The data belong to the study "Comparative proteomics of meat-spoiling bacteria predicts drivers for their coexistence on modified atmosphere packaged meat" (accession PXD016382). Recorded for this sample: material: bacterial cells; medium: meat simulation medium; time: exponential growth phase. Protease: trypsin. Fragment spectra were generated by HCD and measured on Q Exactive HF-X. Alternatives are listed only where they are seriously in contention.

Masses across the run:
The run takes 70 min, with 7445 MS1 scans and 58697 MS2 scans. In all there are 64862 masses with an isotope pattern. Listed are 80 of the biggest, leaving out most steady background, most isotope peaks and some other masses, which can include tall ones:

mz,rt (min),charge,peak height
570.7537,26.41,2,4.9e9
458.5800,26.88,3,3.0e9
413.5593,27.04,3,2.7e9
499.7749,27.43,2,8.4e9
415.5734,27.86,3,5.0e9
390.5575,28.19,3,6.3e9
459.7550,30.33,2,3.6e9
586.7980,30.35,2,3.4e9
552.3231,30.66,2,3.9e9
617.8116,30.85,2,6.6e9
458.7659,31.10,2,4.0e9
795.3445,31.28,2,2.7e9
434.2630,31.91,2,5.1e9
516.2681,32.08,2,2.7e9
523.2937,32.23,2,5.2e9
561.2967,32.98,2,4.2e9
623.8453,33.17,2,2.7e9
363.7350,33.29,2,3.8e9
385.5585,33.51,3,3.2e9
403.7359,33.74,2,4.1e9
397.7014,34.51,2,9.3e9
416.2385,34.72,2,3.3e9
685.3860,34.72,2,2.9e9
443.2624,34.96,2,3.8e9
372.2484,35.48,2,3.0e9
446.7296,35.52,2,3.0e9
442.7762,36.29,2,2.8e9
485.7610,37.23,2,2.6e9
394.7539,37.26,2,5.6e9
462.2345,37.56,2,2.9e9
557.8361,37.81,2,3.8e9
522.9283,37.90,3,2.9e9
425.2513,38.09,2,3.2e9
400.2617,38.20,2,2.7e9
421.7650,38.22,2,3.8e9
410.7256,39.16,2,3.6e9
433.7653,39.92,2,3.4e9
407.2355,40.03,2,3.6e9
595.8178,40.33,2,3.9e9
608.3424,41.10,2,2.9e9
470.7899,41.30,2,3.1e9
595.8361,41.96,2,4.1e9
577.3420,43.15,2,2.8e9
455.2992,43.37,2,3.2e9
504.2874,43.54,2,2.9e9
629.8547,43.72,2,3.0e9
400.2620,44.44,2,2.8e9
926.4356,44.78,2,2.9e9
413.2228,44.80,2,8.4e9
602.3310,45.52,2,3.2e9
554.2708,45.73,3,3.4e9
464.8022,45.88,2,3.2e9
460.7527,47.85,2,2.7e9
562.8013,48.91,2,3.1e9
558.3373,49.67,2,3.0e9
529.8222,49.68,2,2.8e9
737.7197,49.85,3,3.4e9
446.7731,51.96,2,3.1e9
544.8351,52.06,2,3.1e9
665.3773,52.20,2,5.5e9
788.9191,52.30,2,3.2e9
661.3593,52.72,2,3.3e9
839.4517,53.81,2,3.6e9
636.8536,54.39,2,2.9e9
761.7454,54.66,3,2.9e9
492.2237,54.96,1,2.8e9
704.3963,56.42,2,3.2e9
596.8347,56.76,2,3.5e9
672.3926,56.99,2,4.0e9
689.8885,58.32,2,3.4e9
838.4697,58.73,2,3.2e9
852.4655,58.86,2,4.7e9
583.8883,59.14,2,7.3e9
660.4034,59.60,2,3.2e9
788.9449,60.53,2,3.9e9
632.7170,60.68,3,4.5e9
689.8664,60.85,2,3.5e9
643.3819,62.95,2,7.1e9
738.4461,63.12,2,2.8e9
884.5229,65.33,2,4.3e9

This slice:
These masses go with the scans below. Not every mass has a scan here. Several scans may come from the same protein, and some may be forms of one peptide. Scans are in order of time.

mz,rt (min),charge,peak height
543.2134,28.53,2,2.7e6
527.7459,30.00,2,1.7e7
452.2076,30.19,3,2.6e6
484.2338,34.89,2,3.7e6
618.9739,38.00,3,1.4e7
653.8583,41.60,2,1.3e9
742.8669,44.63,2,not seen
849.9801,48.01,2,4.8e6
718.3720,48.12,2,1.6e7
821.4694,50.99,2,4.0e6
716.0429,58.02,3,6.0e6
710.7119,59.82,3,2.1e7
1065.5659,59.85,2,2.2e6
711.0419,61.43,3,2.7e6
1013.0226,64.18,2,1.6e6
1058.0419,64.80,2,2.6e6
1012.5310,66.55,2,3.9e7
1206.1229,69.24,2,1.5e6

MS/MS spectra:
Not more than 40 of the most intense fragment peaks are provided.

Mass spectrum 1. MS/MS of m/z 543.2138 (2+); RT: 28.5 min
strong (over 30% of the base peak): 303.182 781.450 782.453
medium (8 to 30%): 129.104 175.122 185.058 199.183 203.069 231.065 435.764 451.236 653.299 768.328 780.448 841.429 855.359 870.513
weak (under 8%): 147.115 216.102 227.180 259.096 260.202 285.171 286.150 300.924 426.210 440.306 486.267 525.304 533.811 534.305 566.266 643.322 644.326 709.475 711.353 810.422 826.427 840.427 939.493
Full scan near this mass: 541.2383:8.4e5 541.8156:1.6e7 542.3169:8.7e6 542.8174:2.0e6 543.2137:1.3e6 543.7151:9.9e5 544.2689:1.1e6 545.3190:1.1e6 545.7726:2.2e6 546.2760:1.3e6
Identified fragments: 653.299 [y(5)], 203.069 [a(2)], 231.065 [b(2)], 855.359 [y(7)], 175.122 [y(1)], 768.328 [y(6)], 451.236 [y(3)], 566.266 [y(4)]
Assignment: DDSDSDFER
Assignment confidence: confident
From: Uncharacterized protein (CNY62_00430, A0A1D2L5Z1)

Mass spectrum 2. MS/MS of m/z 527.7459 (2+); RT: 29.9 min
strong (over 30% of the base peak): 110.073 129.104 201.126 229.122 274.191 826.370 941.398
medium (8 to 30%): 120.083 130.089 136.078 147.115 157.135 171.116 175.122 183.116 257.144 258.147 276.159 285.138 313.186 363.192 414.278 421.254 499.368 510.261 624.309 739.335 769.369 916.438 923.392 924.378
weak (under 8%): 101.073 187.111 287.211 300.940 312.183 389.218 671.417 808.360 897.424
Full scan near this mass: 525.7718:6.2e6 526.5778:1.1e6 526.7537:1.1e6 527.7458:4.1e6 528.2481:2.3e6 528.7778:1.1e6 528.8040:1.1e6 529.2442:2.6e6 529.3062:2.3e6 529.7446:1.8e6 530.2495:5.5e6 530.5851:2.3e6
Identified fragments: 941.398 [y(8)], 826.370 [y(7)], 129.104 [y(1)-H2O], 201.126 [a(2)], 229.122 [b(2)], 624.309 [y(5)], 363.192 [y(3)], 147.115 [y(1)], 923.392 [y(8)-H2O], 258.147 [y(2)-H2O], 510.261 [y(4)], 276.159 [y(2)], 130.089 [y(1)-NH3], 739.335 [y(6)], 924.378 [y(8)-NH3], 120.083 [F immonium], 808.360 [y(7)-H2O]
Assignment: IDSDNFSEK
Assignment confidence: confident
From: Uncharacterized protein (CNY62_00430, A0A1D2L5Z1)

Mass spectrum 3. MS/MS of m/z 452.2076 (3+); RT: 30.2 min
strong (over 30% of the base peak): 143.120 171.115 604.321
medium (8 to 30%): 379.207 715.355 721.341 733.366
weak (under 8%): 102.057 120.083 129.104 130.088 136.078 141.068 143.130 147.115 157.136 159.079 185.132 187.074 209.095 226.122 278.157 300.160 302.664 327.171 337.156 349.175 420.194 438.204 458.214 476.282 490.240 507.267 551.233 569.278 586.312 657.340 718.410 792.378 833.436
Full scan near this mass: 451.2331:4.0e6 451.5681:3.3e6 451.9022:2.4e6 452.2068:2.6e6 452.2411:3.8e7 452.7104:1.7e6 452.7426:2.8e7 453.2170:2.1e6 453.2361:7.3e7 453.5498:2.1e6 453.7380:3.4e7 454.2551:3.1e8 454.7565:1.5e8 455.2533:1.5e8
Identified fragments: 226.122 [y(3)++], 120.083 [F immonium], 569.278 [b(5)-H2O]
Assignment: RIDDSDSDFER
Assignment confidence: tentative
From: Uncharacterized protein (CNY62_00430, A0A1D2L5Z1), if the peptide is right

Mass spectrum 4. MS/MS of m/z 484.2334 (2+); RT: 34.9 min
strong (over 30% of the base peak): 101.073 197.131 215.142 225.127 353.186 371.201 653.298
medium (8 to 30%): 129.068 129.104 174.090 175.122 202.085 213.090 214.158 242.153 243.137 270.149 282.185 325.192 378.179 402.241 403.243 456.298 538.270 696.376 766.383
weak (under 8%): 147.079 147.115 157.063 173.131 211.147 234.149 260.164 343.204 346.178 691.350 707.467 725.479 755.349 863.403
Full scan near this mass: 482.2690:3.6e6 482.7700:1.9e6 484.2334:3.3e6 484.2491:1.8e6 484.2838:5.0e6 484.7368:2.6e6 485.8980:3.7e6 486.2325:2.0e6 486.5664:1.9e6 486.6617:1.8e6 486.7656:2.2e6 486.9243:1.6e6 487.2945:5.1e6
Identified fragments: 653.298 [y(5)], 538.270 [y(4)], 766.383 [y(6)], 174.090 [a(2)], 202.085 [b(2)], 175.122 [y(1)]
Assignment: NSIDSFER
Assignment confidence: leaning
From: Uncharacterized protein (CNY62_00430, A0A1D2L5Z1), if the peptide is right

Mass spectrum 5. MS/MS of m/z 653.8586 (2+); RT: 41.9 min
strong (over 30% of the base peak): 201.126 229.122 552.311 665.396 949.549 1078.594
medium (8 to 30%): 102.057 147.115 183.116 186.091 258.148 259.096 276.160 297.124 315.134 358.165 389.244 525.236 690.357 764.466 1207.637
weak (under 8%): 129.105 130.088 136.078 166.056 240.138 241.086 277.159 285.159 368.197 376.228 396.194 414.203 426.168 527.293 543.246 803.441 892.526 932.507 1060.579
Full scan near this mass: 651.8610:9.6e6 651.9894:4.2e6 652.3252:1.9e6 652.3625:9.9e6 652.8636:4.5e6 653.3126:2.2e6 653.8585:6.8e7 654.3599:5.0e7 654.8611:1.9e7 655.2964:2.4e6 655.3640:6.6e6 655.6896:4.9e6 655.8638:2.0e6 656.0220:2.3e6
Identified fragments: 201.126 [a(2)], 229.122 [b(2)], 552.311 [y(4)], 1078.594 [y(9)], 665.396 [y(5)], 949.549 [y(8)], 764.466 [y(6)], 389.244 [y(3)], 276.160 [y(2)], 258.148 [y(2)-H2O], 315.134 [int. EGQ], 297.124 [int. EGQ-H2O], 1207.637 [y(10)], 147.115 [y(1)], 102.057 [E immonium], 186.091 [int. GQ], 259.096 [int. EE], 358.165 [b(3)], 525.236 [b(5)-H2O], 277.159 [int. IY], 414.203 [int. EGQV], 241.086 [int. EE-H2O], 1060.579 [y(9)-H2O], 129.105 [y(1)-H2O], 376.228 [int. VIY], 285.159 [int. GQV], 892.526 [y(7)], 543.246 [b(5)], 130.088 [y(1)-NH3], 136.078 [Y immonium]
Assignment: VEEGQVIYIEK
Assignment confidence: confident
From: Large ribosomal subunit protein bL21 (rplU, A0A1D2K1D8)

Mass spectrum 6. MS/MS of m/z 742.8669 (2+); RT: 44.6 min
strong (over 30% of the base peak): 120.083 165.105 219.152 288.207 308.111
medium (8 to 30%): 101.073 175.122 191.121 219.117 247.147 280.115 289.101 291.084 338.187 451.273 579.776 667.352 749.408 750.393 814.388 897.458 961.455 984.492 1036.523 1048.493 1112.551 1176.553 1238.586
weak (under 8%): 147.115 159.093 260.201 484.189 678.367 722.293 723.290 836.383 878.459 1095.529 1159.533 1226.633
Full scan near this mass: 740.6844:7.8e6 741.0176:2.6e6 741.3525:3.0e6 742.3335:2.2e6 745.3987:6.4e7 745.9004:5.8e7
Identified fragments: 120.083 [F immonium], 288.207 [y(2)], 219.152 [a(2)], 1238.586 [y(12)], 175.122 [y(1)], 1036.523 [y(10)], 247.147 [b(2)], 749.408 [y(7)], 878.459 [y(8)], 678.367 [y(6)]
Assignment: FVN[Deamidated]SGTEATMSALR
Assignment confidence: fairly confident
From: Glutamate-1-semialdehyde 2,1-aminomutase (hemL, A0A1D2KDS5)

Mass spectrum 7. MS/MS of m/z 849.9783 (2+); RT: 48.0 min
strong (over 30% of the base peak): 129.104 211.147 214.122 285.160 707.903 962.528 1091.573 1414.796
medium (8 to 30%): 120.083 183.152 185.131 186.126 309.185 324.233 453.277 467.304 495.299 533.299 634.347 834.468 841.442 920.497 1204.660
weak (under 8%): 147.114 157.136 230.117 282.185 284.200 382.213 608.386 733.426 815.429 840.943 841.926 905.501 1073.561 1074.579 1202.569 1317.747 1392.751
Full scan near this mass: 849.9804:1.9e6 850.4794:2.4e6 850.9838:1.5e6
Identified fragments: 214.122 [b(2)], 285.160 [b(3)], 129.104 [a(1)], 1091.573 [y(11)], 1414.796 [y(14)], 962.528 [y(10)], 211.147 [int. PL], 707.903 [y(14)++], 1204.660 [y(12)], 495.299 [b(5)], 183.152 [int. PL-CO], 324.233 [int. PLI], 453.277 [int. PLIE], 634.347 [y(6)], 834.468 [y(8)], 533.299 [y(5)], 467.304 [a(5)], 186.126 [a(2)], 382.213 [b(4)], 905.501 [y(9)], 1073.561 [y(11)-H2O], 147.114 [y(1)], 733.426 [y(7)], 608.386 [b(6)], 282.185 [int. APL], 230.117 [int. GAT], 1317.747 [y(13)]
Assignment: [Carbamidomethyl]-VGAPLIEGATVTGTVEK
Assignment confidence: leaning
From: Large ribosomal subunit protein bL21 (rplU, A0A1D2K1D8), if the peptide is right

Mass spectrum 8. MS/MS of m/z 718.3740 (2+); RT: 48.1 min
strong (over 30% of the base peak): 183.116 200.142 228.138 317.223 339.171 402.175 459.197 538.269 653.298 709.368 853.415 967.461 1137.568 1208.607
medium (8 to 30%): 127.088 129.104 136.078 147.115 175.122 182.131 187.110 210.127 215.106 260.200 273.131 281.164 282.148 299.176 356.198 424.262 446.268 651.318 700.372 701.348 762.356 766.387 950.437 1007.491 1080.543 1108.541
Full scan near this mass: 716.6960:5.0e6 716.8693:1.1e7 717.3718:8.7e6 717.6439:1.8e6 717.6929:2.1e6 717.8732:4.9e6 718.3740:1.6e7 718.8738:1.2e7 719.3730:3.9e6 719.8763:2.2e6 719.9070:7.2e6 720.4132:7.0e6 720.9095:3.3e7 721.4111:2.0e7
Identified fragments: 709.368 [precursor-H2O++], 1208.607 [y(11)], 200.142 [a(2)], 967.461 [y(8)], 228.138 [b(2)], 339.171 [b(4)-NH3], 1137.568 [y(10)], 853.415 [y(7)], 538.269 [y(4)], 653.298 [y(5)], 282.148 [b(3)-NH3], 210.127 [b(2)-H2O], 766.387 [y(6)], 175.122 [y(1)], 299.176 [b(3)], 950.437 [y(8)-NH3], 1080.543 [y(9)], 281.164 [b(3)-H2O], 356.198 [b(4)]
Assignment: QVAGLNSIDSFER
Assignment confidence: confident
From: Uncharacterized protein (CNY62_00430, A0A1D2L5Z1)

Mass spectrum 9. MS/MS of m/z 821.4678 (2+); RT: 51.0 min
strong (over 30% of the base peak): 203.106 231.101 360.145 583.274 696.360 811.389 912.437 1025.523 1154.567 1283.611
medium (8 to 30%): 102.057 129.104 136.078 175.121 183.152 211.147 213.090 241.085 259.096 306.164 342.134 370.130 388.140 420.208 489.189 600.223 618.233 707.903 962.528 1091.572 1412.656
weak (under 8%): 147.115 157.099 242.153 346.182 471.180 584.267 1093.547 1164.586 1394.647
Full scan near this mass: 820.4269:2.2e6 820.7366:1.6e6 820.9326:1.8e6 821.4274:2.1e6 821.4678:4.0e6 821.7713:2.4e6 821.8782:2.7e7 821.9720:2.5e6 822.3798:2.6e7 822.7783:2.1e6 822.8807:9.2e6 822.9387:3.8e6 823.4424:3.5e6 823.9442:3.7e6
Identified fragments: 1091.572 [y(11)], 962.528 [y(10)], 707.903 [y(14)++], 102.057 [E immonium], 129.104 [a(2)], 157.099 [b(2)], 147.115 [y(1)]
Assignment: VGAPLIEGATVTGTVEK
Assignment confidence: fairly confident
From: Large ribosomal subunit protein bL21 (rplU, A0A1D2K1D8)
Another precursor seems to contribute: TEEEELTDIYNMR (2+), giving 175.121 [y(1)], 231.101 [b(2)], 306.164 [y(2)], 360.145 [b(3)], 420.208 [y(3)], 489.189 [b(4)], 583.274 [y(4)], 618.233 [b(5)], 696.360 [y(5)], 811.389 [y(6)], 912.437 [y(7)], 1025.523 [y(8)], 1154.567 [y(9)], 1283.611 [y(10)], 1412.656 [y(11)]

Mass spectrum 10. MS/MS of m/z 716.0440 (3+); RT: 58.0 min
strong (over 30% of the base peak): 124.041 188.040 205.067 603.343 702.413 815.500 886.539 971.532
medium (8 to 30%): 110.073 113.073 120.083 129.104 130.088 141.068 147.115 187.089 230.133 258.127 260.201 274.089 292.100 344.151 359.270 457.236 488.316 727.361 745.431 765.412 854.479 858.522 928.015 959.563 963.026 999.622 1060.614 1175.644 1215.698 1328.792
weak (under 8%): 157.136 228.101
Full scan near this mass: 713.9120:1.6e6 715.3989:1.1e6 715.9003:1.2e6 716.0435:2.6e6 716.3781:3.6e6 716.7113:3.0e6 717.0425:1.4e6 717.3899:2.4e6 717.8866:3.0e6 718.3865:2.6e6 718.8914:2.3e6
Identified fragments: 205.067 [b(2)], 702.413 [y(6)], 971.532 [y(18)++], 815.500 [y(7)], 886.539 [y(8)], 603.343 [y(5)], 1215.698 [y(11)], 260.201 [y(2)], 854.479 [y(16)++], 141.068 [b(2)-CH4SO], 147.115 [y(1)], 292.100 [b(3)], 488.316 [y(4)], 274.089 [b(3)-H2O], 344.151 [int. VDE], 928.015 [y(17)++], 120.083 [F immonium], 999.622 [y(9)], 129.104 [y(1)-H2O], 457.236 [int. LVDE], 963.026 [y(18)-NH3++], 110.073 [H immonium], 359.270 [y(3)], 1328.792 [y(12)], 130.088 [y(1)-NH3], 228.101 [b(3)-CH4SO]
Assignment: GM[Oxidation]SFGANHLSELALVDEVIK
Assignment confidence: confident
From: Glutamate-1-semialdehyde 2,1-aminomutase (hemL, A0A1D2KDS5)

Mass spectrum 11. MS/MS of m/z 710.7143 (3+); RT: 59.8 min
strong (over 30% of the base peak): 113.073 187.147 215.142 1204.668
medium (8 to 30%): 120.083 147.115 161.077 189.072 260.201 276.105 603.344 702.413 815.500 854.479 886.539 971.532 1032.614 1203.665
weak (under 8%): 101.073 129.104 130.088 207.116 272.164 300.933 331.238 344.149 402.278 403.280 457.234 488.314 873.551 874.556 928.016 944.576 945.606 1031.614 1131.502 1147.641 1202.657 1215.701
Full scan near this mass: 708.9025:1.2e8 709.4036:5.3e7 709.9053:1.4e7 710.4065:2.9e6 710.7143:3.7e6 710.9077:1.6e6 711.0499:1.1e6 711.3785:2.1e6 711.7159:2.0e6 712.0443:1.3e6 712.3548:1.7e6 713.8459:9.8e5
Compared with scan 10, the neutral mass is about 15.99 Da lighter. Recurring here: that scan's y(5), y(6), y(7), y(8), y(11), y(16)++, y(17)++ and y(18)++. Shifted by that mass: that scan's b(2) to 189.072, b(3) to 276.105.
Identified fragments: 161.077 [a(2)], 702.413 [y(6)], 815.500 [y(7)], 189.072 [b(2)], 147.115 [y(1)], 886.539 [y(8)], 260.201 [y(2)], 603.344 [y(5)], 971.532 [y(18)++], 854.479 [y(16)++], 120.083 [F immonium], 276.105 [b(3)], 1215.701 [y(11)], 928.016 [y(17)++], 344.149 [int. VDE], 488.314 [y(4)], 129.104 [y(1)-H2O], 130.088 [y(1)-NH3], 457.234 [int. LVDE], 1131.502 [b(11)]
Assignment: GMSFGANHLSELALVDEVIK
Assignment confidence: confident
From: Glutamate-1-semialdehyde 2,1-aminomutase (hemL, A0A1D2KDS5)

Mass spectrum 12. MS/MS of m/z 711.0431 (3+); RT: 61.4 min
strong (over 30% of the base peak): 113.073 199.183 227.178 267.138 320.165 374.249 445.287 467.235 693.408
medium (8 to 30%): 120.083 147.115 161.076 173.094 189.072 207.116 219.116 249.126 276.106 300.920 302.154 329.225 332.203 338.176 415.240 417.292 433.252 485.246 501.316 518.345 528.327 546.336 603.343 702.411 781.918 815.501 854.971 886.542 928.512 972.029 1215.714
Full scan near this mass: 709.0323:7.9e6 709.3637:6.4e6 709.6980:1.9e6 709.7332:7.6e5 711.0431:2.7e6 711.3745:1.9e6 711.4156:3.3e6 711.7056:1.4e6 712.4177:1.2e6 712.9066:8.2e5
Compared with scan 11, this peptide measures about 0.99 Da heavier. The peaks in common include scan 11's b(2), b(3), y(1), y(5), y(6), y(7), y(8) and y(11). Shifted by that mass, divided by the ion's charge: that scan's y(16)++ to 854.971, y(17)++ to 928.512, y(18)++ to 972.029.
Identified fragments: 120.083 [F immonium], 161.076 [a(2)], 189.072 [b(2)], 854.971 [y(16)++], 702.411 [y(6)], 972.029 [y(18)++], 276.106 [b(3)], 886.542 [y(8)], 147.115 [y(1)], 815.501 [y(7)], 603.343 [y(5)], 1215.714 [y(11)], 928.512 [y(17)++]
Assignment: GMSFGAN[Deamidated]HLSELALVDEVIK
Assignment confidence: fairly confident
From: Glutamate-1-semialdehyde 2,1-aminomutase (hemL, A0A1D2KDS5)

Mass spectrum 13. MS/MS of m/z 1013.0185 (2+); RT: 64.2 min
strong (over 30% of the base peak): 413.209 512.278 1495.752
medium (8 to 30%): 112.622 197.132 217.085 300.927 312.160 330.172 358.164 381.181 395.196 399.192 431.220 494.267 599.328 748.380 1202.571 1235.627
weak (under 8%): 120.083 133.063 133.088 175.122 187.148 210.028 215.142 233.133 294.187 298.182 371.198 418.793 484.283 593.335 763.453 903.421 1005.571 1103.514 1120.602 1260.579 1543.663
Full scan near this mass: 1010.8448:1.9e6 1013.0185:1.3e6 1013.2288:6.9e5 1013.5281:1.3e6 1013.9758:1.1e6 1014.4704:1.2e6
Identified fragments: 413.209 [b(4)-H2O], 1495.752 [y(13)], 512.278 [b(5)-H2O], 748.380 [y(13)++], 431.220 [b(4)], 312.160 [b(3)-H2O], 1235.627 [y(11)], 217.085 [b(2)], 197.132 [int. VP], 358.164 [int. DLE], 330.172 [b(3)], 371.198 [int. AVEA], 294.187 [y(2)], 215.142 [int. TI], 1120.602 [y(10)], 593.335 [y(5)], 298.182 [int. TVP], 763.453 [y(7)], 187.148 [int. TI-CO], 1005.571 [y(9)], 120.083 [F immonium]
Assignment: DTITVPYN[Deamidated]DLEAVEAVFK
Assignment confidence: fairly confident
From: Glutamate-1-semialdehyde 2,1-aminomutase (hemL, A0A1D2KDS5)

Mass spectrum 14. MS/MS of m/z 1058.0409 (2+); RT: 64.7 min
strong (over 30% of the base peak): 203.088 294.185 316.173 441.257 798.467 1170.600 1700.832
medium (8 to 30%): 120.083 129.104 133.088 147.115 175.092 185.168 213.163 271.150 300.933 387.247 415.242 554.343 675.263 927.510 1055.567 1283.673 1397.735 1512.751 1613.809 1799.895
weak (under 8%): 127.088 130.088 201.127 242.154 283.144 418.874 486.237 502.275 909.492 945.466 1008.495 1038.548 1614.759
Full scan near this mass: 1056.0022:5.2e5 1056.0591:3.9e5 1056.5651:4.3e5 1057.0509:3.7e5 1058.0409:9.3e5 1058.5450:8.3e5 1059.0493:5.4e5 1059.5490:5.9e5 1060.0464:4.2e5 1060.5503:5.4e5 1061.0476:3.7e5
Identified fragments: 316.173 [b(3)], 203.088 [b(2)], 798.467 [y(6)], 441.257 [y(3)], 294.185 [y(2)], 1170.600 [y(9)], 1700.832 [y(14)], 175.092 [a(2)], 147.115 [y(1)], 415.242 [b(4)], 1397.735 [y(11)], 927.510 [y(7)], 1613.809 [y(13)], 120.083 [F immonium], 1512.751 [y(12)], 554.343 [y(4)], 1055.567 [y(8)], 1283.673 [y(10)], 129.104 [y(1)-H2O], 1799.895 [y(15)], 387.247 [a(4)], 185.168 [int. IV-CO], 213.163 [int. IV], 130.088 [y(1)-NH3], 909.492 [y(7)-H2O], 1038.548 [y(8)-NH3], 502.275 [b(5)]
Assignment: AMIVSTDNLDQEPFLFFK
Assignment confidence: confident
From: IDEAL domain-containing protein (CNY62_09900, A0A291BZS6)

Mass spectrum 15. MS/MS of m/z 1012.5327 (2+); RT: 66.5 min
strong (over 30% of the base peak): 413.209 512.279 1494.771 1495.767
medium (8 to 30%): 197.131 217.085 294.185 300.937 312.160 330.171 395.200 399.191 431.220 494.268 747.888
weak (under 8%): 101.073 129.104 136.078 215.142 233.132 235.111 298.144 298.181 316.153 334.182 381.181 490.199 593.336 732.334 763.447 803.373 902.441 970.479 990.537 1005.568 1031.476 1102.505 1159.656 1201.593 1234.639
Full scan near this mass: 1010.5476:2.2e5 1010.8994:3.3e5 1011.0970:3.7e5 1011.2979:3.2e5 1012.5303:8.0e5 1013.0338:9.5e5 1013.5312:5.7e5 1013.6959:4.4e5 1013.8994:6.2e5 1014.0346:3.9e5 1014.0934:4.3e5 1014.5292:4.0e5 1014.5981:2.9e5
Compared with scan 13, this peptide measures about 0.97 Da lighter. Shared peaks include scan 13's b(2), b(3), b(4), y(2), y(5), y(7) and y(9). Shifted by that mass, divided by the ion's charge: that scan's y(11) to 1234.639, y(13) to 1494.771, y(13)++ to 747.888.
Identified fragments: 413.209 [b(4)-H2O], 1495.767 [y(13) isotope], 1494.771 [y(13)], 512.279 [b(5)-H2O], 431.220 [b(4)], 312.160 [b(3)-H2O], 217.085 [b(2)], 747.888 [y(13)++], 330.171 [b(3)], 197.131 [int. VP], 294.185 [y(2)], 129.104 [y(1)-H2O], 136.078 [Y immonium], 215.142 [int. TI], 298.181 [int. TVP], 763.447 [y(7)], 490.199 [int. PYND], 593.336 [y(5)], 1005.568 [y(9)], 732.334 [int. PYNDLE], 1234.639 [y(11)]
Assignment: DTITVPYNDLEAVEAVFK
Assignment confidence: confident
From: Glutamate-1-semialdehyde 2,1-aminomutase (hemL, A0A1D2KDS5)

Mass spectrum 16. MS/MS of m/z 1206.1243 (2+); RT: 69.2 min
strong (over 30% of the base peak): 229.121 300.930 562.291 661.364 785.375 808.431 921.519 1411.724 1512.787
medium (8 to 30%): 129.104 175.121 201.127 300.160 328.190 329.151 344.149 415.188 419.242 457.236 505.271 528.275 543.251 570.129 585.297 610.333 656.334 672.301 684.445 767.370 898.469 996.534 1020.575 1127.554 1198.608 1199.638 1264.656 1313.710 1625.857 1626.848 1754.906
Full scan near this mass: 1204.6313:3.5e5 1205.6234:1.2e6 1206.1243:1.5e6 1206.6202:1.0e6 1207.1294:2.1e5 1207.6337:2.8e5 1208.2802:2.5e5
Identified fragments: 562.291 [y(6)], 1512.787 [y(14)], 808.431 [y(8)], 661.364 [y(7)], 229.121 [b(2)], 921.519 [y(9)], 785.375 [b(8)], 1411.724 [y(13)], 457.236 [b(4)], 1626.848 [y(15) isotope], 1264.656 [y(12)], 415.188 [int. DVEA], 328.190 [b(3)], 1625.857 [y(15)], 201.127 [a(2)], 300.160 [int. VEA], 656.334 [b(7)], 528.275 [b(5)], 344.149 [int. DVE], 1020.575 [y(10)], 1754.906 [y(16)], 898.469 [b(9)], 505.271 [y(5)], 129.104 [y(1)-H2O], 329.151 [int. EAGA], 767.370 [b(8)-H2O], 585.297 [b(6)]
Assignment: LDVEAGAEITFDEVLFVGGDSVK as its M+1 isotope
Assignment confidence: confident
From: Large ribosomal subunit protein bL21 (rplU, A0A1D2K1D8)

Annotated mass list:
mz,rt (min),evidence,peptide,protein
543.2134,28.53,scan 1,DDSDSDFER,Uncharacterized protein (A0A1D2L5Z1)
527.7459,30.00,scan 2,IDSDNFSEK,Uncharacterized protein (A0A1D2L5Z1)
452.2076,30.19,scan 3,RIDDSDSDFER (uncertain),"Uncharacterized protein (A0A1D2L5Z1), if the peptide is right"
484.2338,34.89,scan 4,NSIDSFER (uncertain),"Uncharacterized protein (A0A1D2L5Z1), if the peptide is right"
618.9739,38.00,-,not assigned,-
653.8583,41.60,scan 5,VEEGQVIYIEK,rplU
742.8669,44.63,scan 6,FVN[Deamidated]SGTEATMSALR,hemL
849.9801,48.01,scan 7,[Carbamidomethyl]-VGAPLIEGATVTGTVEK (uncertain),"rplU, if the peptide is right"
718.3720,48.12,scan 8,QVAGLNSIDSFER,Uncharacterized protein (A0A1D2L5Z1)
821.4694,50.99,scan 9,VGAPLIEGATVTGTVEK,rplU
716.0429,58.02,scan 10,GM[Oxidation]SFGANHLSELALVDEVIK,hemL
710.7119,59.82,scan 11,GMSFGANHLSELALVDEVIK,hemL
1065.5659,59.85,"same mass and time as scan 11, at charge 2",GMSFGANHLSELALVDEVIK,hemL
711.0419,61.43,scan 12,GMSFGAN[Deamidated]HLSELALVDEVIK,hemL
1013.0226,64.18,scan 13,DTITVPYN[Deamidated]DLEAVEAVFK,hemL
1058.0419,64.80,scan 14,AMIVSTDNLDQEPFLFFK,IDEAL domain-containing protein (A0A291BZS6)
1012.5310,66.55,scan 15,DTITVPYNDLEAVEAVFK,hemL
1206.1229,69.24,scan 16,LDVEAGAEITFDEVLFVGGDSVK as its M+1 isotope,rplU

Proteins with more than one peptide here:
- Scans 1, 2 and 8: 3 peptides of Uncharacterized protein (CNY62_00430, A0A1D2L5Z1). These scans cover residues 241-249 and 433-454 of its 516 residues. Scans 3 and 4 may belong here too.
- Scans 5, 9 and 16: 3 peptides of Large ribosomal subunit protein bL21 (rplU, A0A1D2K1D8). These scans cover residues 14-64 of its 102 residues. Scan 7 may belong here too.
- Scans 6, 10, 11, 12, 13 and 15: 3 peptides of Glutamate-1-semialdehyde 2,1-aminomutase (hemL, A0A1D2KDS5). These scans cover residues 87-106, 116-129 and 180-197 of its 437 residues.